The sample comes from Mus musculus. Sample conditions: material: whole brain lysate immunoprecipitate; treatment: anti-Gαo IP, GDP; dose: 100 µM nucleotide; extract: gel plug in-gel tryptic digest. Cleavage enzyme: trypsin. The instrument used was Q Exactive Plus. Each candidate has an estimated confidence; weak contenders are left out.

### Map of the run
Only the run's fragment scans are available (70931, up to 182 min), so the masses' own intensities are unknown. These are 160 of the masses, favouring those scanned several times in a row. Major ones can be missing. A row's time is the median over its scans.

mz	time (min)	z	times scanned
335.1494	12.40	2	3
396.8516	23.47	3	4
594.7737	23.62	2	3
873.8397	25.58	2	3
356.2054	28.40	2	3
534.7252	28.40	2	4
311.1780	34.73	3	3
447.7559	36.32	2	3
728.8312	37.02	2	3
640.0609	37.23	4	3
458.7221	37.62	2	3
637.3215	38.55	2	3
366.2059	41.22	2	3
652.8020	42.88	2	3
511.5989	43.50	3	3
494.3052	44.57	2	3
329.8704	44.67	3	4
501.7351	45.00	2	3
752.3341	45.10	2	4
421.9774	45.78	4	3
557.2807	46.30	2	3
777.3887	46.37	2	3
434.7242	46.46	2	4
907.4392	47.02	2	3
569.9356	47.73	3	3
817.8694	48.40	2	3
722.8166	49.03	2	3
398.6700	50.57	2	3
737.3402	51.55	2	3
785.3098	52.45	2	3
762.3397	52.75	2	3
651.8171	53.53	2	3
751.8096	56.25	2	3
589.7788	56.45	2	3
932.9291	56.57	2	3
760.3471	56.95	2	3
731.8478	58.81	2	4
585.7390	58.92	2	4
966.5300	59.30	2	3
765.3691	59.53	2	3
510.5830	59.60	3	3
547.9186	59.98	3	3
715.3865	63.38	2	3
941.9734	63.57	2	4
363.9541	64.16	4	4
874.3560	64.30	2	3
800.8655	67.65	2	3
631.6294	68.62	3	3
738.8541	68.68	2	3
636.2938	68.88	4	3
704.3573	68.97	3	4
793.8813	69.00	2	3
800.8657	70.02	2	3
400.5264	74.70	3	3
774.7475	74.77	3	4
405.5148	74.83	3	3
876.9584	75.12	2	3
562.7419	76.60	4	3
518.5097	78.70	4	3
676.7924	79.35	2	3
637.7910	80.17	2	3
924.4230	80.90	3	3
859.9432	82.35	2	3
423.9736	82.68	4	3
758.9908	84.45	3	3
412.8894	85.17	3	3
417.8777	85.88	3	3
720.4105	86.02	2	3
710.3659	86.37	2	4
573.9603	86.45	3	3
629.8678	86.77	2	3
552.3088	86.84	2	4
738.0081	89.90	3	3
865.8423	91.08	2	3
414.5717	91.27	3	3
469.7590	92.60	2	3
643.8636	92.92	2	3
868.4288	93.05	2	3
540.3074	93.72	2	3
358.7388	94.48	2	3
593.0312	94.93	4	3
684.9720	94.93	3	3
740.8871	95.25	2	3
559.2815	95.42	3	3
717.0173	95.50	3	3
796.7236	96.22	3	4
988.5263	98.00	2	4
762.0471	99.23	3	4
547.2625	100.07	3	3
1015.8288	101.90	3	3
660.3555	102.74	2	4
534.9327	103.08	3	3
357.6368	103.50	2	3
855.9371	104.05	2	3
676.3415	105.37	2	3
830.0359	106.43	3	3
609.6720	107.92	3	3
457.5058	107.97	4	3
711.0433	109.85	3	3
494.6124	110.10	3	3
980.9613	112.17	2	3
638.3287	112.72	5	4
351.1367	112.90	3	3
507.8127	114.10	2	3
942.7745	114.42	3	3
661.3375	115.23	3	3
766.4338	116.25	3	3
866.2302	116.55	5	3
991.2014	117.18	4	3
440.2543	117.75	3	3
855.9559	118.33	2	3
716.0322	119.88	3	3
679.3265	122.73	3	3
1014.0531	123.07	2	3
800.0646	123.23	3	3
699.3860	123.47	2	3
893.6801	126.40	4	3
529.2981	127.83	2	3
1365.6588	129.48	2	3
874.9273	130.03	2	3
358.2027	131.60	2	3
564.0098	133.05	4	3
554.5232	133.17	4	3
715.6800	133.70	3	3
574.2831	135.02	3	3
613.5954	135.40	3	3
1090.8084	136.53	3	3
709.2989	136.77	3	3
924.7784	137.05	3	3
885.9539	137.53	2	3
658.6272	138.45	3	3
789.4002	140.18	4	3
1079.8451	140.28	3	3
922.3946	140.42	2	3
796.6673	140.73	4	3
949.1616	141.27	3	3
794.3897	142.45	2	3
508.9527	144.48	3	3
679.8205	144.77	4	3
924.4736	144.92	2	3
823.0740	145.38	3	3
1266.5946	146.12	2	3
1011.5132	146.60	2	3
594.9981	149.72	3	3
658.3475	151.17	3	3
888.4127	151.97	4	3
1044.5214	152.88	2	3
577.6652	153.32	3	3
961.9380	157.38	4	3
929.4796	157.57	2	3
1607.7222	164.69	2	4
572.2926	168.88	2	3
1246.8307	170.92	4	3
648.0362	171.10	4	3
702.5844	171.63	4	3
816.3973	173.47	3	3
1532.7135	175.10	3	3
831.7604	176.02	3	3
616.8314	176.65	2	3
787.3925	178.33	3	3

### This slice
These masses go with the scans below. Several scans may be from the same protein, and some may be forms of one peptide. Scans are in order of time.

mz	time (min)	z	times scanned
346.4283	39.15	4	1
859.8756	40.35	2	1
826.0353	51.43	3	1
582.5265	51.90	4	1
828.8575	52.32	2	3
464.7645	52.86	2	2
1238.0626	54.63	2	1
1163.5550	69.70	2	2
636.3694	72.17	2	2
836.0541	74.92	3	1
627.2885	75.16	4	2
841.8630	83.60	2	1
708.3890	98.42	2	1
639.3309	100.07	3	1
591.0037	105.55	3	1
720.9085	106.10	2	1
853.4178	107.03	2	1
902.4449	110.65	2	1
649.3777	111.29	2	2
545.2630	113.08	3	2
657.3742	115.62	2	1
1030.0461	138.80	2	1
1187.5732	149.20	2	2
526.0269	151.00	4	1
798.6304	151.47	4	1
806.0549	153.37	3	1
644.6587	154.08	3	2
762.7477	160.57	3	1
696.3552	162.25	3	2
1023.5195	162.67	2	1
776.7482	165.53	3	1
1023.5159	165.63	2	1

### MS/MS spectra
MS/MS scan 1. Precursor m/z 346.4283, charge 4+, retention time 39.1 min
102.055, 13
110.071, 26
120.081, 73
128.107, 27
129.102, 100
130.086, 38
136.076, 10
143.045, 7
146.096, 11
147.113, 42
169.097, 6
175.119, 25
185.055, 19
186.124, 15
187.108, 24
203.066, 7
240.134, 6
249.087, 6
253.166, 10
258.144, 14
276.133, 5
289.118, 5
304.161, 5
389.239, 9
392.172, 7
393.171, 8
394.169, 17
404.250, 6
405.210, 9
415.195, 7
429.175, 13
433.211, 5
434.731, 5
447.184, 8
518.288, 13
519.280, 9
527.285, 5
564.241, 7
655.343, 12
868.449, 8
Labelled peaks:
mz,ion
147.113,y1+
389.239,y3+
518.288,y4+
655.343,y5+
868.449,y7+
434.731,y7++
527.285,y9++
433.211,b8++
129.102,y1-H2O+
130.086,y1-NH3+
258.144,y2-H2O+
203.066,a2+
102.055,immonium E
110.071,immonium H
First choice: DDVGKNVHELEK
Match probability: 99%
From: Myosin-10 (Myh10, Q61879) (or a close relative)

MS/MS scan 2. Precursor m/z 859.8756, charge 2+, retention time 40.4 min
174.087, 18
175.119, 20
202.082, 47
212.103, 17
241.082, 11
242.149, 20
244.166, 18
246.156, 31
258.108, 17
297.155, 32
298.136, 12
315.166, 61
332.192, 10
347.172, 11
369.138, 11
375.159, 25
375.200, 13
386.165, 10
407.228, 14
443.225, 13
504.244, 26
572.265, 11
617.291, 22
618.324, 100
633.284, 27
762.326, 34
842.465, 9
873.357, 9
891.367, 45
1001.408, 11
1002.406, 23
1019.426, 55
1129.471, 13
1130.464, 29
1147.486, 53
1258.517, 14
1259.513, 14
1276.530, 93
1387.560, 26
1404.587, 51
Labelled peaks:
mz,ion
175.119,y1+
246.156,y2+
375.200,y3+
504.244,y4+
633.284,y5+
762.326,y6+
891.367,y7+
1019.426,y8+
1147.486,y9+
1276.530,y10+
1404.587,y11+
202.082,b2+
315.166,b3+
443.225,b4+
572.265,b5+
873.357,y7-H2O+
1001.408,y8-H2O+
1002.406,y8-NH3+
1129.471,y9-H2O+
1130.464,y9-NH3+
1258.517,y10-H2O+
1259.513,y10-NH3+
1387.560,y11-NH3+
297.155,b3-H2O+
298.136,b3-NH3+
174.087,a2+
242.149,internal LQ
258.108,internal QE
386.165,internal QEQ
First choice: NSLQEQQEEEEEAR
Match probability: 99%
From: Myosin-10 (Myh10, Q61879)

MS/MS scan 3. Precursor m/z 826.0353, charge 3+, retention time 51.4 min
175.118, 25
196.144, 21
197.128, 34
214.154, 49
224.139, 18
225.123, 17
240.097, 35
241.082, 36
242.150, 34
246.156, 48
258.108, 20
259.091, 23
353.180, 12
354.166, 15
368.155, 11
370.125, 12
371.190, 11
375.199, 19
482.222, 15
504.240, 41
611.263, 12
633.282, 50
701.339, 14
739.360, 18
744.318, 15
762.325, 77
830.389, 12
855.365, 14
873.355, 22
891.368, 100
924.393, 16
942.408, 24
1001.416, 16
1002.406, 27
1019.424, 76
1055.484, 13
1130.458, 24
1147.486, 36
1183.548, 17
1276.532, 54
Relative to scan 2, the neutral mass is about 757.35 Da heavier. Shared peaks include that scan's y3+, y4+, y5+, y6+, y7+, y8+, y9+ and y10+.
Labelled peaks:
mz,ion
175.118,y1+
246.156,y2+
375.199,y3+
504.240,y4+
633.282,y5+
762.325,y6+
891.368,y7+
1019.424,y8+
1147.486,y9+
1276.532,y10+
242.150,b2+
371.190,b3+
744.318,y6-H2O+
873.355,y7-H2O+
1001.416,y8-H2O+
1002.406,y8-NH3+
1130.458,y9-NH3+
224.139,b2-H2O+
225.123,b2-NH3+
353.180,b3-H2O+
354.166,b3-NH3+
482.222,b4-H2O+
611.263,b5-H2O+
739.360,b6-H2O+
855.365,b7-NH3+
942.408,b8-NH3+
1055.484,b9-NH3+
1183.548,b10-NH3+
214.154,a2+
240.097,internal QE-H2O
241.082,internal EE-H2O
258.108,internal QE
259.091,internal EE
First choice: QLEEEKN[Deamidated]SLQEQQEEEEEAR
Match probability: 95%
From: Myosin-10 (Myh10, Q61879)

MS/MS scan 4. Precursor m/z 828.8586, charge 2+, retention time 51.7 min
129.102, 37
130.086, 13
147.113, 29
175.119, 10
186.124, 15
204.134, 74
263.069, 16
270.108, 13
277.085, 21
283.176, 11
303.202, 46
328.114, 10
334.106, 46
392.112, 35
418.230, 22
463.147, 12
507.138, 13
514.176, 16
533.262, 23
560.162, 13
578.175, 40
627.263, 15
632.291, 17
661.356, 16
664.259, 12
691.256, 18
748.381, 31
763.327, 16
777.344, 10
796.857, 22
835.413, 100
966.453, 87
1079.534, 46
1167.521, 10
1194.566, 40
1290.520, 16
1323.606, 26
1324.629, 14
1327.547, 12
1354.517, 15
Labelled peaks:
mz,ion
147.113,y1+
204.134,y2+
303.202,y3+
418.230,y4+
661.356,y6+
748.381,y7+
835.413,y8+
966.453,y9+
1079.534,y10+
1194.566,y11+
1323.606,y12+
334.106,b3+
463.147,b4+
578.175,b5+
691.256,b6+
1354.517,b12+
129.102,y1-H2O+
130.086,y1-NH3+
186.124,y2-H2O+
270.108,b3-CH4SO+
514.176,b5-CH4SO+
560.162,b5-H2O+
627.263,b6-CH4SO+
1290.520,b12-CH4SO+
796.857,p-CH4SO++
263.069,internal DM[Oxidation]
277.085,internal M[Oxidation]E
392.112,internal DM[Oxidation]E
507.138,internal DM[Oxidation]ED
First choice: ADM[Oxidation]EDLMSSKDDVGK
Match probability: 99%
From: Myosin-10 (Myh10, Q61879)

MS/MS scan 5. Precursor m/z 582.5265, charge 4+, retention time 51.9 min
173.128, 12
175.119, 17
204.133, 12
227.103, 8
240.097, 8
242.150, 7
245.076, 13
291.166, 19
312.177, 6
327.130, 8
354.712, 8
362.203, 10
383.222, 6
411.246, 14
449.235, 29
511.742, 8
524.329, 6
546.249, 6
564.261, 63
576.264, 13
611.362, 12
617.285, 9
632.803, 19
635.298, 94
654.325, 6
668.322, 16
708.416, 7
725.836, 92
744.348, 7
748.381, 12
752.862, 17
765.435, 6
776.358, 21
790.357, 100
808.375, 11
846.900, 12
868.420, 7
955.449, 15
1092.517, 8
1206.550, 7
Labelled peaks:
mz,ion
204.133,y2+
291.166,y3+
362.203,y4+
449.235,y5+
564.261,y6+
635.298,y7+
748.381,y8+
511.742,b8++
576.264,b9++
632.803,b10++
668.322,b11++
725.836,b12++
790.357,b13++
846.900,b14++
546.249,y6-H2O+
617.285,y7-H2O+
245.076,internal DE
First choice: RHAEQERDELADEIAN[Deamidated]SASGK
Match probability: 99%
From: Myosin-10 (Myh10, Q61879)

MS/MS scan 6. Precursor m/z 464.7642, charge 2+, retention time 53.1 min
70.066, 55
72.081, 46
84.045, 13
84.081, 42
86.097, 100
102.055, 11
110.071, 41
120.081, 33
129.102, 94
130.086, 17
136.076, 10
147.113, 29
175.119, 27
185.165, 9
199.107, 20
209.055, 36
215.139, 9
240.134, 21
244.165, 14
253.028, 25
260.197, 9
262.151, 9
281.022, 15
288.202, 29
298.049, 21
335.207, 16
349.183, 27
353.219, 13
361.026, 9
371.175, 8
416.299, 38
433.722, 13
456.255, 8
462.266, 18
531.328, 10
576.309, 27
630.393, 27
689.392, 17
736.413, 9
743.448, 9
Labelled peaks:
mz,ion
175.119,y1+
262.151,y2+
349.183,y3+
462.266,y4+
576.309,y5+
689.392,y6+
240.134,b2+
353.219,b3+
335.207,b3-H2O+
84.045,a1+
456.255,p-NH3++
84.081,immonium K-NH3
86.097,immonium L/I
First choice: [Gln->pyro-Glu]-QKLNLSSR
Match probability: 99%
From: Myosin-10 (Myh10, Q61879)

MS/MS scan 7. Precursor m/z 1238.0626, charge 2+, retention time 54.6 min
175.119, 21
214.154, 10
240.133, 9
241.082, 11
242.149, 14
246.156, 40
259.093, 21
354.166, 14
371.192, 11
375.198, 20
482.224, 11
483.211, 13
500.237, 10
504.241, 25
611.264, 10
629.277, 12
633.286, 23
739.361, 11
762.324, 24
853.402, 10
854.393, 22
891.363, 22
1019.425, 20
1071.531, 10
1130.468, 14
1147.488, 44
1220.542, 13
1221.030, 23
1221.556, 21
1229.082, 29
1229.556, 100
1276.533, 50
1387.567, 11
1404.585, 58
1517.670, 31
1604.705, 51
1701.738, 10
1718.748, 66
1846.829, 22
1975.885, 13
Against scan 3, the neutral mass is about 0.97 Da lighter. Shared peaks include that scan's y3+, y4+, y5+, y6+, y7+, y8+, y9+ and y10+.
Labelled peaks:
mz,ion
175.119,y1+
246.156,y2+
375.198,y3+
504.241,y4+
633.286,y5+
762.324,y6+
891.363,y7+
1019.425,y8+
1147.488,y9+
1276.533,y10+
1404.585,y11+
1517.670,y12+
1604.705,y13+
1718.748,y14+
1846.829,y15+
1975.885,y16+
242.149,b2+
371.192,b3+
500.237,b4+
629.277,b5+
1071.531,b9+
1130.468,y9-NH3+
1387.567,y11-NH3+
354.166,b3-NH3+
482.224,b4-H2O+
483.211,b4-NH3+
611.264,b5-H2O+
739.361,b6-H2O+
853.402,b7-H2O+
854.393,b7-NH3+
214.154,a2+
1229.556,p-NH3++
241.082,internal EE-H2O
259.093,internal EE
First choice: QLEEEKNSLQEQQEEEEEAR
Match probability: 99%
From: Myosin-10 (Myh10, Q61879)

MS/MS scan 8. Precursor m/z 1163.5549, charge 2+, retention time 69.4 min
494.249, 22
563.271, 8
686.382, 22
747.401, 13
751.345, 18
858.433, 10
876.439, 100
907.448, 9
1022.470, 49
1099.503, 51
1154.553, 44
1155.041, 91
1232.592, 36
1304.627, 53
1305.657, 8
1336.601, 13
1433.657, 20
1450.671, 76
Labelled peaks:
mz,ion
563.271,y6+
747.401,y8+
876.439,y9+
1304.627,y13+
494.249,b4+
751.345,b6+
907.448,b7+
1022.470,b8+
1450.671,b12+
858.433,y9-H2O+
1433.657,b12-NH3+
1154.553,p-H2O++
1155.041,p-NH3++
First choice: RHAEQERDELADEIANSASGK
Match probability: 90%
From: Myosin-10 (Myh10, Q61879)

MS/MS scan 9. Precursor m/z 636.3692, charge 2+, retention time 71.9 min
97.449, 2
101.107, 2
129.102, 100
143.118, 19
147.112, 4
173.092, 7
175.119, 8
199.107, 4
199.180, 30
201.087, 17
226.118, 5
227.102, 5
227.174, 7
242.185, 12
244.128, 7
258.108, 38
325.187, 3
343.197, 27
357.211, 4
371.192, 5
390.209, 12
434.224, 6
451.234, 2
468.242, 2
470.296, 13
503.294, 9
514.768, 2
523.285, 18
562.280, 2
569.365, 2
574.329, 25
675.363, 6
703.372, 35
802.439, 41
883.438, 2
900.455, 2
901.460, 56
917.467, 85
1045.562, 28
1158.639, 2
Labelled peaks:
mz,ion
175.119,y1+
390.209,y3+
503.294,y4+
574.329,y5+
703.372,y6+
802.439,y7+
917.467,y8+
1045.562,y9+
523.285,y9++
1158.639,y10+
227.174,b2+
470.296,b4+
569.365,b5+
514.768,y9-NH3++
199.180,a2+
173.092,internal EA-CO
201.087,internal EA
242.185,internal LK
244.128,internal KD
343.197,internal KDV
357.211,internal LKD
101.107,immonium K
First choice: LLKDVEALSQR
Match probability: 99%
From: Myosin-10 (Myh10, Q61879)

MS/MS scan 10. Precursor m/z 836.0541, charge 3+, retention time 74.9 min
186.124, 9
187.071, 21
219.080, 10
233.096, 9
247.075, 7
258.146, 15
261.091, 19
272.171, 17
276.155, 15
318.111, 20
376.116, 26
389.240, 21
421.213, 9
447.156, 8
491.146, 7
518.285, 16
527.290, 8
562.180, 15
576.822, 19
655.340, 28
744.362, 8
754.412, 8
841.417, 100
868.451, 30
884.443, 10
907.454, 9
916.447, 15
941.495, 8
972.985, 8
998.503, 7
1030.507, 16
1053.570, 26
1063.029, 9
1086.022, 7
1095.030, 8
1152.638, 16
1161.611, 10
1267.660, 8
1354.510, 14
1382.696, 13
Compared with scan 4, this peptide measures about 849.44 Da heavier. Shared peaks include scan 4's b12+. Shifted by that mass: scan 4's y2+ to 1053.570 (y9+ here), y3+ to 1152.638 (y10+ here), y4+ to 1267.660 (y11+ here).
Labelled peaks:
mz,ion
276.155,y2+
389.240,y3+
518.285,y4+
655.340,y5+
754.412,y6+
868.451,y7+
1053.570,y9+
527.290,y9++
1152.638,y10+
576.822,y10++
1267.660,y11+
1382.696,y12+
916.447,y16++
972.985,y17++
1030.507,y18++
1095.030,y19++
187.071,b2+
318.111,b3+
447.156,b4+
562.180,b5+
1354.510,b12+
258.146,y2-H2O+
884.443,y16-CH4SO++
907.454,y16-H2O++
998.503,y18-CH4SO++
1063.029,y19-CH4SO++
1086.022,y19-H2O++
186.124,internal GK
219.080,internal DM-CO
233.096,internal ME-CO
247.075,internal DM
261.091,internal ME
376.116,internal DME
491.146,internal DMED
First choice: ADMEDLM[Oxidation]SSKDDVGKNVHELEK
Match probability: 99%
From: Myosin-10 (Myh10, Q61879)

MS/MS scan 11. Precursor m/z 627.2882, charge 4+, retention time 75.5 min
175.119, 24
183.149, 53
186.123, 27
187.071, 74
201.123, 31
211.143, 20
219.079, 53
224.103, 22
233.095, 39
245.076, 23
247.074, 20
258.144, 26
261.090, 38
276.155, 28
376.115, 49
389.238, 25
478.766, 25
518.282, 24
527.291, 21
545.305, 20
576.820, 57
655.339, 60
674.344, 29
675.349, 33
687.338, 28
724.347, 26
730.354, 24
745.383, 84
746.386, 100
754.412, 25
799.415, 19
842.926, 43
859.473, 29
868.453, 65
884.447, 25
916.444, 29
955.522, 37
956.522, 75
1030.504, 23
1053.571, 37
Same neutral mass as scan 10, at another charge. Recurring here: scan 10's y5+, y6+, y7+, y9+, y9++, y10++, y16++ and y18++.
Labelled peaks:
mz,ion
276.155,y2+
389.238,y3+
518.282,y4+
655.339,y5+
754.412,y6+
868.453,y7+
1053.571,y9+
527.291,y9++
576.820,y10++
799.415,y14++
842.926,y15++
916.444,y16++
1030.504,y18++
687.338,y18+++
730.354,y19+++
187.071,b2+
258.144,y2-H2O+
884.447,y16-CH4SO++
186.123,internal GK
219.079,internal DM-CO
233.095,internal ME-CO
245.076,internal ED
247.074,internal DM
261.090,internal ME
376.115,internal DME
First choice: ADMEDLM[Oxidation]SSKDDVGKNVHELEK
Match probability: 90%
From: Myosin-10 (Myh10, Q61879)

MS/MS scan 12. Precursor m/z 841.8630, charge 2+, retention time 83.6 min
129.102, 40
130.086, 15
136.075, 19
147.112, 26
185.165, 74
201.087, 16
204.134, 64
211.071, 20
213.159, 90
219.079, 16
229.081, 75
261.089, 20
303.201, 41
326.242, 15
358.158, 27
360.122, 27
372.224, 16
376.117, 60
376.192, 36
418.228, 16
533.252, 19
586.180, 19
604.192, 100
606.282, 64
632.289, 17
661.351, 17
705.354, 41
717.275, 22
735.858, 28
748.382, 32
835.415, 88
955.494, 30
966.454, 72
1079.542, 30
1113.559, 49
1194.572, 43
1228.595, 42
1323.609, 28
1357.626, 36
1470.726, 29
Against scan 4, the neutral mass is about 26.01 Da heavier. Shared peaks include that scan's y4+, y6+, y7+, y8+, y9+, y10+, y11+ and y12+. Shifted by that mass: that scan's b3+ to 360.122, b5+ to 604.192, b6+ to 717.275.
Labelled peaks:
mz,ion
147.112,y1+
204.134,y2+
303.201,y3+
418.228,y4+
533.252,y5+
661.351,y6+
748.382,y7+
835.415,y8+
966.454,y9+
1079.542,y10+
1194.572,y11+
1323.609,y12+
229.081,b2+
360.122,b3+
604.192,b5+
717.275,b6+
129.102,y1-H2O+
130.086,y1-NH3+
211.071,b2-H2O+
586.180,b5-H2O+
201.087,a2+
219.079,internal MS
261.089,internal ME
358.158,internal EDL
376.117,internal DME
First choice: [Acetyl]-ADMEDLMSSKDDVGK
Match probability: 85%
From: Myosin-10 (Myh10, Q61879)

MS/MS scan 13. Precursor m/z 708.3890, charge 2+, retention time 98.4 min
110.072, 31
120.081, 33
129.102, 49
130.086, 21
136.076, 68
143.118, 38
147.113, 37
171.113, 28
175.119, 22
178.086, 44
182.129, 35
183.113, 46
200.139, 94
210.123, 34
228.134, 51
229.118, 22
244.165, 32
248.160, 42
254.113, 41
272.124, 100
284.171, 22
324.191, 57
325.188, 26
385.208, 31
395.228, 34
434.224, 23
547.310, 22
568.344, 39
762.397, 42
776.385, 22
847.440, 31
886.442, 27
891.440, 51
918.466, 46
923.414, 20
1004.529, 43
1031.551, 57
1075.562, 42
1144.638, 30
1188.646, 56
Labelled peaks:
mz,ion
147.113,y1+
248.160,y2+
434.224,y4+
547.310,y5+
762.397,y7+
891.440,y8+
1004.529,y9+
1075.562,y10+
1188.646,y11+
228.134,b2+
129.102,y1-H2O+
130.086,y1-NH3+
210.123,b2-H2O+
324.191,b3-NH3+
395.228,b4-NH3+
200.139,a2+
First choice: QVLALQ[Deamidated]SQLADTK
Match probability: 99%
From: Myosin-10 (Myh10, Q61879)

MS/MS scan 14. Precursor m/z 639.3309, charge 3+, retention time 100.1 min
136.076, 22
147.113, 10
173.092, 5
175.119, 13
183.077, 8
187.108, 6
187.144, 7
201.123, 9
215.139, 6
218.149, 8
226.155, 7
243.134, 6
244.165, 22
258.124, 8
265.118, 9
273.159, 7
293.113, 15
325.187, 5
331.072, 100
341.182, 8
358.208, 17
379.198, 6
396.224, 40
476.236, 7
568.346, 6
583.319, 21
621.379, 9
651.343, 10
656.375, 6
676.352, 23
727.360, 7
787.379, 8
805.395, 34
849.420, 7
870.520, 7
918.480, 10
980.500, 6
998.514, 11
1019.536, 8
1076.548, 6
Labelled peaks:
mz,ion
147.113,y1+
218.149,y2+
476.236,y4+
676.352,y6+
805.395,y7+
918.480,y8+
1019.536,y9+
1076.548,y10+
727.360,b6+
998.514,b9+
201.123,y2-NH3+
787.379,y7-H2O+
980.500,b9-H2O+
First choice: [Delta:H(2)C(2)]-KKVDDDLGTIESLEEAK
Match probability: 70%
From: Myosin-10 (Myh10, Q61879), if the peptide is right

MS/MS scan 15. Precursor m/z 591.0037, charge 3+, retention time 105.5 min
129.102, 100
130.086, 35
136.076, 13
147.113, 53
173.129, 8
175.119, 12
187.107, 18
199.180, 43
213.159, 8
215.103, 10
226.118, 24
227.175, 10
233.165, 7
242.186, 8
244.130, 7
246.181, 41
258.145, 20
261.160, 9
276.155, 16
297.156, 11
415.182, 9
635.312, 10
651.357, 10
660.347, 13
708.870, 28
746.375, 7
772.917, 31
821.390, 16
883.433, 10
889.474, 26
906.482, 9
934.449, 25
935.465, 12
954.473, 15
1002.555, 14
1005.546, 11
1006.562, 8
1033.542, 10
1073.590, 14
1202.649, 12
Against scan 9, the neutral mass is about 499.27 Da heavier. The peaks in common include scan 9's b2+. Moved by the same mass, divided by the ion's charge: scan 9's y3+ to 889.474 (y7+ here), y4+ to 1002.555 (y8+ here), y5+ to 1073.590 (y9+ here), y9++ to 772.917 (y13++ here).
Labelled peaks:
mz,ion
147.113,y1+
276.155,y2+
889.474,y7+
1002.555,y8+
1073.590,y9+
651.357,y11++
708.870,y12++
772.917,y13++
227.175,b2+
129.102,y1-H2O+
130.086,y1-NH3+
258.145,y2-H2O+
199.180,a2+
187.107,internal DV-CO
215.103,internal DV
242.186,internal LK
244.130,internal KD
415.182,internal DVEA
First choice: LLKDVEALSQRLEEK
Match probability: 99%
From: Myosin-10 (Myh10, Q61879)

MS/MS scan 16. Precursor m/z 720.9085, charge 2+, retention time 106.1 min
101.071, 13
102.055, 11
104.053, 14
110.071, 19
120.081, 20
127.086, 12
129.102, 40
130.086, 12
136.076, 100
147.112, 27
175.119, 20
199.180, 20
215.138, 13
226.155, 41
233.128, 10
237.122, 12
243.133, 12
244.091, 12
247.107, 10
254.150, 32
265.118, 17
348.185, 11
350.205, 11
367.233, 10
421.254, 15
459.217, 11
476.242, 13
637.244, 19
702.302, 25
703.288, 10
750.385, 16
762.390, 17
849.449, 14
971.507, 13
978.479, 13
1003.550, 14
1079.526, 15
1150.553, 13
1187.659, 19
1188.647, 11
Labelled peaks:
mz,ion
147.112,y1+
762.390,y7+
1187.659,y11+
254.150,b2+
367.233,b3+
129.102,y1-H2O+
130.086,y1-NH3+
237.122,b2-NH3+
350.205,b3-NH3+
127.086,a1+
226.155,a2+
101.071,immonium Q
First choice: [Delta:H(2)C(2)]-QVLALQSQLADTK
Match probability: 35%
From: Myosin-10 (Myh10, Q61879), if the peptide is right

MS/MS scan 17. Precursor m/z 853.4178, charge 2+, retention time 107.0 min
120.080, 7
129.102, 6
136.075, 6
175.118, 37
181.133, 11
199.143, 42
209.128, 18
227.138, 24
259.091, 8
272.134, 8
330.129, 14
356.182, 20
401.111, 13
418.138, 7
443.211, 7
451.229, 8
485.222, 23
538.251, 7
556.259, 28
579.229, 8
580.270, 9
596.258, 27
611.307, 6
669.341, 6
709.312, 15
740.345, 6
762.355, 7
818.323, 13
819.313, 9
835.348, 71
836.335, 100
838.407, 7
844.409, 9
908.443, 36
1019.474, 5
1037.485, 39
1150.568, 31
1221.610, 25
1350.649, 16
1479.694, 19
Labelled peaks:
mz,ion
175.118,y1+
451.229,y3+
580.270,y4+
709.312,y5+
908.443,y7+
1037.485,y8+
1150.568,y9+
1221.610,y10+
611.307,y10++
1350.649,y11+
1479.694,y12+
740.345,y12++
227.138,b2+
356.182,b3+
485.222,b4+
556.259,b5+
669.341,b6+
1019.474,y8-H2O+
209.128,b2-H2O+
538.251,b5-H2O+
199.143,a2+
844.409,p-H2O++
259.091,internal EE
330.129,internal EEA
443.211,internal LEEA
120.080,immonium F
First choice: [Acetyl]-ALEEALEAKEEFER
Match probability: 80%
From: Myosin-10 (Myh10, Q61879), if the peptide is right

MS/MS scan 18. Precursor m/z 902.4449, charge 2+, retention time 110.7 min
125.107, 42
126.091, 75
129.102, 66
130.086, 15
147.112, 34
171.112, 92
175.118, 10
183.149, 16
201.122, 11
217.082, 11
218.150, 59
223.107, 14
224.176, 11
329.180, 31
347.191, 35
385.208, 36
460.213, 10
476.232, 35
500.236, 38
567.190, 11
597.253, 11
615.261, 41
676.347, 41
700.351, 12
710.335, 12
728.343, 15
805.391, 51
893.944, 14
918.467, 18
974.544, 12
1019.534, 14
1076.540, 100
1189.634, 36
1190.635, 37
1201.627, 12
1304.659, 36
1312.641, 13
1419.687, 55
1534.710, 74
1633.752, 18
Labelled peaks:
mz,ion
147.112,y1+
218.150,y2+
347.191,y3+
476.232,y4+
676.347,y6+
805.391,y7+
918.467,y8+
1019.534,y9+
1076.540,y10+
1189.634,y11+
1304.659,y12+
1419.687,y13+
710.335,y13++
1534.710,y14+
1633.752,y15+
171.112,b1+
385.208,b3+
500.236,b4+
615.261,b5+
728.343,b6+
129.102,y1-H2O+
130.086,y1-NH3+
201.122,y2-NH3+
329.180,y3-H2O+
597.253,b5-H2O+
700.351,a6+
893.944,p-NH3++
217.082,internal ES
1190.635,y11+ isotope
First choice: [Acetyl]-KVDDDLGTIESLEEAK
Match probability: 90%
From: Myosin-10 (Myh10, Q61879)

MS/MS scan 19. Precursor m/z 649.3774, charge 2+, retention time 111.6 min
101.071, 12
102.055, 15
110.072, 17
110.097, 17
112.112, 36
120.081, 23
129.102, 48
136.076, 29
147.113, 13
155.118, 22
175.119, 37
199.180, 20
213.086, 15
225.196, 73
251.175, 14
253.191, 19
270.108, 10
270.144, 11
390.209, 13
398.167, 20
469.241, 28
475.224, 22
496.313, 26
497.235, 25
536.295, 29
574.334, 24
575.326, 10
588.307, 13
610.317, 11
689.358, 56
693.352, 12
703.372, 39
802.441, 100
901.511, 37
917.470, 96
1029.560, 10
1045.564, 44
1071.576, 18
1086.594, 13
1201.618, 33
Compared with scan 9, this peptide measures about 26.02 Da heavier. The peaks in common include that scan's y1+, y3+, y5+, y6+, y7+, y8+ and y9+. Moved by the same mass: that scan's b2+ to 253.191, b4+ to 496.313.
Labelled peaks:
mz,ion
175.119,y1+
390.209,y3+
574.334,y5+
703.372,y6+
802.441,y7+
917.470,y8+
1045.564,y9+
253.191,b2+
496.313,b4+
112.112,a1+
225.196,a2+
101.071,immonium Q
102.055,immonium E
First choice: [Delta:H(2)C(2)]-LLKDVEALSQR
Match probability: 85%
From: Myosin-10 (Myh10, Q61879)

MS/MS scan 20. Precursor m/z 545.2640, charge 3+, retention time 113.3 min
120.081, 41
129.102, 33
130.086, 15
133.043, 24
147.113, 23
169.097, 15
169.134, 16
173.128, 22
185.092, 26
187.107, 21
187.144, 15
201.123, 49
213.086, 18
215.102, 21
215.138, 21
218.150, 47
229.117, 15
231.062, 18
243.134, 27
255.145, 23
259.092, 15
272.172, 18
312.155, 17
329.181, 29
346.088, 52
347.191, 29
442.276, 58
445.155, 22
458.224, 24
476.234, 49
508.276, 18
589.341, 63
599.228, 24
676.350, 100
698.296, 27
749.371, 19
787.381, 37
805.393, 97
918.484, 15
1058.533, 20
Relative to scan 18, this peptide measures about 170.11 Da lighter. The peaks in common include scan 18's y1+, y2+, y3+, y4+, y6+, y7+ and y8+. Shifted by that mass: that scan's b3+ to 215.102 (b2+ here), b5+ to 445.155 (b4+ here).
Labelled peaks:
mz,ion
147.113,y1+
218.150,y2+
347.191,y3+
476.234,y4+
676.350,y6+
805.393,y7+
918.484,y8+
215.102,b2+
445.155,b4+
129.102,y1-H2O+
130.086,y1-NH3+
201.123,y2-NH3+
329.181,y3-H2O+
458.224,y4-H2O+
787.381,y7-H2O+
1058.533,y10-H2O+
698.296,b7-H2O+
187.107,a2+
187.144,internal TI-CO
215.138,internal TI
229.117,internal DL
231.062,internal DD
243.134,internal IE
259.092,internal EE
346.088,internal DDD
First choice: VDDDLGTIESLEEAK
Match probability: 99%
From: Myosin-10 (Myh10, Q61879)

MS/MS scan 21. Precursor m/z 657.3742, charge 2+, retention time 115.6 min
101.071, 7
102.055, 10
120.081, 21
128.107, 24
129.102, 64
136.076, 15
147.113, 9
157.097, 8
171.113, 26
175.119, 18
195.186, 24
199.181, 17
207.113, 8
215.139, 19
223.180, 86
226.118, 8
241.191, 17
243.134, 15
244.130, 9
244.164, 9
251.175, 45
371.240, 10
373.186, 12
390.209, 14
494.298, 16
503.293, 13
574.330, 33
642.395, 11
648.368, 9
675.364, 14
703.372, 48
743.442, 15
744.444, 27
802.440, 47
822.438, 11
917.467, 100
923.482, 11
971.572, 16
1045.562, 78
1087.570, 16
Relative to scan 9, the neutral mass is about 42.01 Da heavier. Shared peaks include scan 9's y1+, y3+, y4+, y5+, y6+, y7+, y8+ and y9+.
Labelled peaks:
mz,ion
175.119,y1+
390.209,y3+
503.293,y4+
574.330,y5+
703.372,y6+
802.440,y7+
917.467,y8+
1045.562,y9+
373.186,y3-NH3+
251.175,b2-H2O+
494.298,b4-H2O+
128.107,a1+
241.191,a2+
648.368,p-H2O++
244.130,internal KD
101.071,immonium Q
102.055,immonium E
First choice: [Acetyl]-LLKDVEALSQR
Match probability: 80%
Next best: LLK[Acetyl]DVEALSQR (5%)
Localization is not certain.
From: Myosin-10 (Myh10, Q61879)

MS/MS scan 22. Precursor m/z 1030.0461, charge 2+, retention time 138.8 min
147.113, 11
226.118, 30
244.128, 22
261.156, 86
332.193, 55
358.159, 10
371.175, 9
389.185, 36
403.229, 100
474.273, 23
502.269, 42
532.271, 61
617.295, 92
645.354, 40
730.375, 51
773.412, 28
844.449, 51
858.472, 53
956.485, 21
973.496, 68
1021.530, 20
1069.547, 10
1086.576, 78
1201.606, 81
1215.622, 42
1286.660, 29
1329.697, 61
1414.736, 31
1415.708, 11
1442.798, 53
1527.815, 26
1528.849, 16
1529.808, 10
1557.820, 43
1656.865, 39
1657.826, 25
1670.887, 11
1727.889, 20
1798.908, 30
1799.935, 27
Labelled peaks:
mz,ion
147.113,y1+
261.156,y2+
332.193,y3+
403.229,y4+
532.271,y5+
645.354,y6+
773.412,y7+
844.449,y8+
1201.606,y11+
1329.697,y12+
1442.798,y13+
1557.820,y14+
1670.887,y15+
1799.935,y16+
389.185,b3+
502.269,b4+
617.295,b5+
730.375,b6+
858.472,b7+
973.496,b8+
1086.576,b9+
1215.622,b10+
1286.660,b11+
1414.736,b12+
1527.815,b13+
1656.865,b14+
1727.889,b15+
1798.908,b16+
244.128,y2-NH3+
371.175,b3-H2O+
956.485,b8-NH3+
1069.547,b9-NH3+
474.273,a4+
1021.530,p-NH3++
358.159,internal EID
First choice: KMEIDLKDLEAQIEAANK
Match probability: 90%
From: Myosin-10 (Myh10, Q61879)

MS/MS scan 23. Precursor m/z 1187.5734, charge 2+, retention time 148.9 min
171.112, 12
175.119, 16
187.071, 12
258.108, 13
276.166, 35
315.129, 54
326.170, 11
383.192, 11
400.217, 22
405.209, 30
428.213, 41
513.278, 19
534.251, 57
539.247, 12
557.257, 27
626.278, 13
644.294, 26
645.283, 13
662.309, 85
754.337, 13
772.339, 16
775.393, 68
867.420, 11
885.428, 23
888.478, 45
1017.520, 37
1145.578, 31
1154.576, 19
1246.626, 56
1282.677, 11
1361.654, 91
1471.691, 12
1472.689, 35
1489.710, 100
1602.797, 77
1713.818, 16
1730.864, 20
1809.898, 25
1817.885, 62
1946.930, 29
Labelled peaks:
mz,ion
175.119,y1+
276.166,y2+
405.209,y3+
534.251,y4+
662.309,y5+
775.393,y6+
888.478,y7+
1017.520,y8+
1145.578,y9+
1246.626,y10+
1361.654,y11+
1489.710,y12+
1602.797,y13+
1730.864,y14+
1817.885,y15+
1946.930,y16+
187.071,b2+
258.108,b3+
315.129,b4+
428.213,b5+
557.257,b6+
644.294,b7+
772.339,b8+
885.428,b9+
645.283,y5-NH3+
1471.691,y12-H2O+
1472.689,y12-NH3+
1713.818,y14-NH3+
539.247,b6-H2O+
626.278,b7-H2O+
754.337,b8-H2O+
867.420,b9-H2O+
400.217,a5+
171.112,internal GL
First choice: DAAGLESQLQDTQELLQEETR
Match probability: 99%
From: Myosin-10 (Myh10, Q61879)

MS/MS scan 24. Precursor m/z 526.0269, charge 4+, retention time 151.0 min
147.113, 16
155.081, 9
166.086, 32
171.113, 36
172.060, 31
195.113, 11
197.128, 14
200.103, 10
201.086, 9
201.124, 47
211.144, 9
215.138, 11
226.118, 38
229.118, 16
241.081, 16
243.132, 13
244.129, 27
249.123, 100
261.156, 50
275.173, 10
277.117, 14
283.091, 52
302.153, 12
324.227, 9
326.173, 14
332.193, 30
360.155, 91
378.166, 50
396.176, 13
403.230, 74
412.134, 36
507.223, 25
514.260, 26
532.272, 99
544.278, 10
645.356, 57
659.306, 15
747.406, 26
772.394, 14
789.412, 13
Against scan 22, this peptide measures about 42.00 Da heavier. Shared peaks include scan 22's y1+, y2+, y3+, y4+, y5+ and y6+. Shifted by that mass: scan 22's b4+ to 544.278, b5+ to 659.306, b6+ to 772.394.
Labelled peaks:
mz,ion
147.113,y1+
261.156,y2+
332.193,y3+
403.230,y4+
532.272,y5+
645.356,y6+
171.113,b1+
302.153,b2+
544.278,b4+
659.306,b5+
772.394,b6+
244.129,y2-NH3+
514.260,y5-H2O+
First choice: [Acetyl]-KMEIDLKDLEAQIEAANK
Match probability: 90%
From: Myosin-10 (Myh10, Q61879)

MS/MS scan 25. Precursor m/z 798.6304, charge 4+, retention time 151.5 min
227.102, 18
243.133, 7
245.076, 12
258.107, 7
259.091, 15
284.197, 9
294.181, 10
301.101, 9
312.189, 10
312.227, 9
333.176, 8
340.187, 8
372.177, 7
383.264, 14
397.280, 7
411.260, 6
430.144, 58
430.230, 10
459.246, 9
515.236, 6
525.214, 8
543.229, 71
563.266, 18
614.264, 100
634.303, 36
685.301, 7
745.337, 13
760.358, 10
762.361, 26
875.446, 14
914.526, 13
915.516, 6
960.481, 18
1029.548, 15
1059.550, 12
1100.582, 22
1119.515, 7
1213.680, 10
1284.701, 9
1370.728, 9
Labelled peaks:
mz,ion
333.176,y3+
563.266,y5+
634.303,y6+
762.361,y7+
875.446,y8+
1119.515,y10+
745.337,y7-NH3+
First choice: ALEQQVEEM[Oxidation]RTQLEELEDELQATEDAK
Match probability: 60%
From: Myosin-10 (Myh10, Q61879), if the peptide is right

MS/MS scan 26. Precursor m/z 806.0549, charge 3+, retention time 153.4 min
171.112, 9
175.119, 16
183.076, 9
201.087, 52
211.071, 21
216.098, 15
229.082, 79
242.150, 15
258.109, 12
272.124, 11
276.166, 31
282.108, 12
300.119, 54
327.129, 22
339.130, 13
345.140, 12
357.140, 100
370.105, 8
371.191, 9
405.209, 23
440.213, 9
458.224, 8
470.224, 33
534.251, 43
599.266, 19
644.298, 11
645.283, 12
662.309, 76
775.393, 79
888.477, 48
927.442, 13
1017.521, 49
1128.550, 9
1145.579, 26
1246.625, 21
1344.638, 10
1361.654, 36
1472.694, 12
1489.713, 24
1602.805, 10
Relative to scan 23, this peptide measures about 42.01 Da heavier. Shared peaks include that scan's y6+, y7+, y8+, y9+, y10+, y11+, y12+ and y13+. Moved by the same mass: that scan's b2+ to 229.082, b3+ to 300.119, b4+ to 357.140, b5+ to 470.224, b6+ to 599.266.
Labelled peaks:
mz,ion
175.119,y1+
276.166,y2+
405.209,y3+
534.251,y4+
662.309,y5+
775.393,y6+
888.477,y7+
1017.521,y8+
1145.579,y9+
1246.625,y10+
1361.654,y11+
1489.713,y12+
1602.805,y13+
229.082,b2+
300.119,b3+
357.140,b4+
470.224,b5+
599.266,b6+
927.442,b9+
644.298,y5-H2O+
645.283,y5-NH3+
1128.550,y9-NH3+
1344.638,y11-NH3+
1472.694,y12-NH3+
211.071,b2-H2O+
282.108,b3-H2O+
339.130,b4-H2O+
201.087,a2+
272.124,a3+
171.112,internal GL
216.098,internal SQ
242.150,internal QL
258.109,internal QE
327.129,internal ESQ-H2O
345.140,internal ESQ
371.191,internal QEL
458.224,internal LESQ
First choice: [Acetyl]-DAAGLESQLQDTQELLQEETR
Match probability: 80%
From: Myosin-10 (Myh10, Q61879), if the peptide is right

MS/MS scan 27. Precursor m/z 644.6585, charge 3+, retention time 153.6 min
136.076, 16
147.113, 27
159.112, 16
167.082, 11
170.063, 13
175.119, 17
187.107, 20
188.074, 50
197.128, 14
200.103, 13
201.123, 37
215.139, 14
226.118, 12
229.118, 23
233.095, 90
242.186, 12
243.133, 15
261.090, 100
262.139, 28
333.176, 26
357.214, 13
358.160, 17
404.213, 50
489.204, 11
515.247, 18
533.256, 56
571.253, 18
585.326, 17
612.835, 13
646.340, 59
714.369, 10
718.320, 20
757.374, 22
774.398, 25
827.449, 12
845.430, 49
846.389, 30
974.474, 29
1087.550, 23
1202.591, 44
Labelled peaks:
mz,ion
147.113,y1+
262.139,y2+
333.176,y3+
404.213,y4+
533.256,y5+
646.340,y6+
774.398,y7+
845.430,y8+
974.474,y9+
1202.591,y11+
261.090,b2+
489.204,b4+
515.247,y5-H2O+
757.374,y7-NH3+
233.095,a2+
200.103,internal AQ
201.123,internal ID-CO
215.139,internal EI-CO
229.118,internal ID
242.186,internal LK
243.133,internal EI
357.214,internal DLK
358.160,internal EID
First choice: MEIDLKDLEAQIEAAN[Deamidated]K
Match probability: 99%
From: Myosin-10 (Myh10, Q61879)

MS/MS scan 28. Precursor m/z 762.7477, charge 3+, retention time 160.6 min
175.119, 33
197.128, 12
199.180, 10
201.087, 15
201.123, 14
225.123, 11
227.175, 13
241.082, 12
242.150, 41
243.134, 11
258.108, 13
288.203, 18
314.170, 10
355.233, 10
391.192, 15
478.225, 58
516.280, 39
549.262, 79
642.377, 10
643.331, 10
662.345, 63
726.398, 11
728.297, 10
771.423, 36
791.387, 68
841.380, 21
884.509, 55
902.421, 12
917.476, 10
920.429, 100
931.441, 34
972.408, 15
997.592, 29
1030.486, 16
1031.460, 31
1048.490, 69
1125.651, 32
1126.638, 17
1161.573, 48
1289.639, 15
Labelled peaks:
mz,ion
175.119,y1+
391.192,y3+
478.225,y4+
549.262,y5+
662.345,y6+
791.387,y7+
920.429,y8+
1048.490,y9+
1161.573,y10+
1289.639,y11+
642.377,b6+
771.423,b7+
884.509,b8+
997.592,b9+
1125.651,b10+
902.421,y8-H2O+
1030.486,y9-H2O+
1031.460,y9-NH3+
199.180,internal IL-CO
201.087,internal EA
201.123,internal SL
225.123,internal LE-H2O
227.175,internal IL
242.150,internal LQ
243.134,internal LE
258.108,internal QE
314.170,internal LEA
355.233,internal ILQ
First choice: LKSLEAEILQLQEELASSER
Match probability: 99%
From: Myosin-10 (Myh10, Q61879)

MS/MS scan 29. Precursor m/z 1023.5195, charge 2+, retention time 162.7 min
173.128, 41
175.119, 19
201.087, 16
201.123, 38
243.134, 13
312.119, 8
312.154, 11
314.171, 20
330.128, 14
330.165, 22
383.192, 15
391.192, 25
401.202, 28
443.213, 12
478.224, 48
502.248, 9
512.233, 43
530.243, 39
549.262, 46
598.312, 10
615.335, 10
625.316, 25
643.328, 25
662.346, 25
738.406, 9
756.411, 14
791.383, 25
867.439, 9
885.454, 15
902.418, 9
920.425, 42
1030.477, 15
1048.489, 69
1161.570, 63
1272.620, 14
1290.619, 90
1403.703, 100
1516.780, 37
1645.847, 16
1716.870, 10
Against scan 28, this peptide measures about 240.20 Da lighter. Shared peaks include scan 28's y3+, y4+, y5+, y6+, y7+, y8+, y9+ and y10+. Shifted by that mass: scan 28's b10+ to 885.454 (b8+ here).
Labelled peaks:
mz,ion
175.119,y1+
391.192,y3+
478.224,y4+
549.262,y5+
662.346,y6+
791.383,y7+
920.425,y8+
1048.489,y9+
1161.570,y10+
1290.619,y11+
1403.703,y12+
1516.780,y13+
1716.870,y15+
201.123,b2+
330.165,b3+
401.202,b4+
530.243,b5+
643.328,b6+
756.411,b7+
885.454,b8+
902.418,y8-H2O+
1030.477,y9-H2O+
312.154,b3-H2O+
383.192,b4-H2O+
512.233,b5-H2O+
625.316,b6-H2O+
738.406,b7-H2O+
867.439,b8-H2O+
173.128,a2+
502.248,a5+
615.335,a6+
201.087,internal EA
243.134,internal LE
312.119,internal EAE-H2O
314.171,internal LEA
330.128,internal EAE
443.213,internal LEAE
First choice: SLEAEILQ[Deamidated]LQEELASSER
Match probability: 99%
From: Myosin-10 (Myh10, Q61879)

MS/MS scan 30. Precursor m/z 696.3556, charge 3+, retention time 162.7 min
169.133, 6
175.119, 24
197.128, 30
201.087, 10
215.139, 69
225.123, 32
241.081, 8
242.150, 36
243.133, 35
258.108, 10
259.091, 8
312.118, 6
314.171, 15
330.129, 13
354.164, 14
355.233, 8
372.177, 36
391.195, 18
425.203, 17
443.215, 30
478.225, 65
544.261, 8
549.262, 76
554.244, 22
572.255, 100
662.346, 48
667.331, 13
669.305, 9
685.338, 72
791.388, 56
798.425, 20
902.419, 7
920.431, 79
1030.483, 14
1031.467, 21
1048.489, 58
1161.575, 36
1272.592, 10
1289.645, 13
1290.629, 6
Compared with scan 29, the neutral mass is about 41.02 Da heavier. Recurring here: scan 29's y3+, y4+, y5+, y6+, y7+, y8+, y9+ and y10+.
Labelled peaks:
mz,ion
175.119,y1+
391.195,y3+
478.225,y4+
549.262,y5+
662.346,y6+
791.388,y7+
920.431,y8+
1048.489,y9+
1161.575,y10+
243.133,b2+
372.177,b3+
443.215,b4+
572.255,b5+
685.338,b6+
798.425,b7+
902.419,y8-H2O+
1030.483,y9-H2O+
1031.467,y9-NH3+
225.123,b2-H2O+
354.164,b3-H2O+
425.203,b4-H2O+
554.244,b5-H2O+
667.331,b6-H2O+
215.139,a2+
544.261,a5+
201.087,internal EA
241.081,internal EE-H2O
242.150,internal LQ
258.108,internal QE
259.091,internal EE
312.118,internal EAE-H2O
314.171,internal LEA
330.129,internal EAE
355.233,internal ILQ
First choice: [Acetyl]-SLEAEILQLQEELASSER
Match probability: 85%
From: Myosin-10 (Myh10, Q61879)

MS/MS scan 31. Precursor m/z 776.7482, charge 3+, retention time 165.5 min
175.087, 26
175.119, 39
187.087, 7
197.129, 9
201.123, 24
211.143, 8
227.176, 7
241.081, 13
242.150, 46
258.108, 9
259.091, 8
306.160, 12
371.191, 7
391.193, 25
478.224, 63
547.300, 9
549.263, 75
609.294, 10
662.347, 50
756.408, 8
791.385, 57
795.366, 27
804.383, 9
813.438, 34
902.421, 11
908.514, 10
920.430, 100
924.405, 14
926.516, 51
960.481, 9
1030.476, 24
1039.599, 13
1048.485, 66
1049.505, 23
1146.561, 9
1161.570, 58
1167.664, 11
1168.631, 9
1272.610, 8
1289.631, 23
Compared with scan 28, this peptide measures about 42.00 Da heavier. The peaks in common include that scan's y4+, y5+, y6+, y7+, y8+, y9+, y10+ and y11+. Shifted by that mass: that scan's b7+ to 813.438, b8+ to 926.516, b9+ to 1039.599, b10+ to 1167.664.
Labelled peaks:
mz,ion
175.119,y1+
391.193,y3+
478.224,y4+
549.263,y5+
662.347,y6+
791.385,y7+
920.430,y8+
1048.485,y9+
1161.570,y10+
1289.631,y11+
813.438,b7+
926.516,b8+
1039.599,b9+
1167.664,b10+
902.421,y8-H2O+
1030.476,y9-H2O+
1272.610,y11-NH3+
908.514,b8-H2O+
201.123,internal SL
227.176,internal IL
241.081,internal EE-H2O
242.150,internal LQ
258.108,internal QE
259.091,internal EE
371.191,internal LQE
First choice: [Acetyl]-LKSLEAEILQLQEELASSER
Match probability: 55%
Next best: LK[Acetyl]SLEAEILQLQEELASSER (5%)
Localization is not certain.
From: Myosin-10 (Myh10, Q61879), if the peptide is right

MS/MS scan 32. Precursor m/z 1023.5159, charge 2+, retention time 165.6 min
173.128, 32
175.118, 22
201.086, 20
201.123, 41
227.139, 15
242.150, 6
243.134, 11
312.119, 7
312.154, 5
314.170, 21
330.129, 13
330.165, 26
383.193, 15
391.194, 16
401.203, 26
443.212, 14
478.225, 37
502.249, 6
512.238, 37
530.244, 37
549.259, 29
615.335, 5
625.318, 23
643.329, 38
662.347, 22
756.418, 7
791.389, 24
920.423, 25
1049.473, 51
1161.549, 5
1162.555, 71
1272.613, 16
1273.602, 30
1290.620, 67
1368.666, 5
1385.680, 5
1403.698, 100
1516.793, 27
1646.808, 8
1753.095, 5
Same precursor as scan 29, but 3 min later. A modification may sit on another residue here, which would move the fragments between the two sites. Recurring here: scan 29's y4+, y5+, y6+, y7+, y8+, y11+, y12+ and y13+.
Labelled peaks:
mz,ion
175.118,y1+
391.194,y3+
478.225,y4+
549.259,y5+
662.347,y6+
791.389,y7+
920.423,y8+
1049.473,y9+
1162.555,y10+
1290.620,y11+
1403.698,y12+
1516.793,y13+
201.123,b2+
330.165,b3+
401.203,b4+
530.244,b5+
643.329,b6+
756.418,b7+
1272.613,y11-H2O+
1385.680,y12-H2O+
312.154,b3-H2O+
383.193,b4-H2O+
512.238,b5-H2O+
625.318,b6-H2O+
173.128,a2+
502.249,a5+
615.335,a6+
201.086,internal EA
242.150,internal LQ
243.134,internal LE
312.119,internal EAE-H2O
314.170,internal LEA
330.129,internal EAE
443.212,internal LEAE
First choice: SLEAEILQLQ[Deamidated]EELASSER
Match probability: 99%
From: Myosin-10 (Myh10, Q61879)

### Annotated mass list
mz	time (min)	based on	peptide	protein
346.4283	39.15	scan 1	DDVGKNVHELEK	Myh10 (or a close relative)
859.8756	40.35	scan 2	NSLQEQQEEEEEAR	Myh10
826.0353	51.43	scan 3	QLEEEKN[Deamidated]SLQEQQEEEEEAR	Myh10
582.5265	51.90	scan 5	RHAEQERDELADEIAN[Deamidated]SASGK	Myh10
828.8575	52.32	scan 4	ADM[Oxidation]EDLMSSKDDVGK	Myh10
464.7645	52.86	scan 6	[Gln->pyro-Glu]-QKLNLSSR	Myh10
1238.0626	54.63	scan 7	QLEEEKNSLQEQQEEEEEAR	Myh10
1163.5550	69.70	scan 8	RHAEQERDELADEIANSASGK	Myh10
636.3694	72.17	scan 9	LLKDVEALSQR	Myh10
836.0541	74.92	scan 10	ADMEDLM[Oxidation]SSKDDVGKNVHELEK	Myh10
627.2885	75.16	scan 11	ADMEDLM[Oxidation]SSKDDVGKNVHELEK	Myh10
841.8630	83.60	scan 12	[Acetyl]-ADMEDLMSSKDDVGK	Myh10
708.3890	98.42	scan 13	QVLALQ[Deamidated]SQLADTK	Myh10
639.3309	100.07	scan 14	[Delta:H(2)C(2)]-KKVDDDLGTIESLEEAK (uncertain)	Myh10, if the peptide is right
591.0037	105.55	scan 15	LLKDVEALSQRLEEK	Myh10
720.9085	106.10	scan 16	[Delta:H(2)C(2)]-QVLALQSQLADTK (only a guess)	Myh10, if the peptide is right
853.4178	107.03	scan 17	[Acetyl]-ALEEALEAKEEFER (uncertain)	Myh10, if the peptide is right
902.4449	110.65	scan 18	[Acetyl]-KVDDDLGTIESLEEAK	Myh10
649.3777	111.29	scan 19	[Delta:H(2)C(2)]-LLKDVEALSQR	Myh10
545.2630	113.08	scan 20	VDDDLGTIESLEEAK	Myh10
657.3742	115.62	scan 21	[Acetyl]-LLKDVEALSQR (site uncertain)	Myh10
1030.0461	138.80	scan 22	KMEIDLKDLEAQIEAANK	Myh10
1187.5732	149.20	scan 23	DAAGLESQLQDTQELLQEETR	Myh10
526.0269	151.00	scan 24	[Acetyl]-KMEIDLKDLEAQIEAANK	Myh10
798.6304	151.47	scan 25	ALEQQVEEM[Oxidation]RTQLEELEDELQATEDAK (uncertain)	Myh10, if the peptide is right
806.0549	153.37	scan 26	[Acetyl]-DAAGLESQLQDTQELLQEETR (uncertain)	Myh10, if the peptide is right
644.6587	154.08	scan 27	MEIDLKDLEAQIEAAN[Deamidated]K	Myh10
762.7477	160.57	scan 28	LKSLEAEILQLQEELASSER	Myh10
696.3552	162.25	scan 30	[Acetyl]-SLEAEILQLQEELASSER	Myh10
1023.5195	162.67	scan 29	SLEAEILQ[Deamidated]LQEELASSER	Myh10
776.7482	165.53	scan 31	[Acetyl]-LKSLEAEILQLQEELASSER (uncertain)	Myh10, if the peptide is right
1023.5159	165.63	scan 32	SLEAEILQLQ[Deamidated]EELASSER	Myh10

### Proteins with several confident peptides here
- Scans 1, 2, 3, 4, 5, 6, 7, 8, 9, 10, 11, 12, 13, 15, 18, 19, 20, 21, 22, 23, 24, 27, 28, 29, 30 and 32: 17 peptides of Myosin-10 (Myh10, Q61879). These scans cover residues 1309-1337, 1340-1359, 1365-1377, 1379-1394, 1397-1411, 1511-1532, 1621-1638, 1682-1701 and 1704-1724 of its 1976 residues. 1 of the peptides could also come from a close relative. Scans 14, 16, 17, 25, 26 and 31 may belong here too.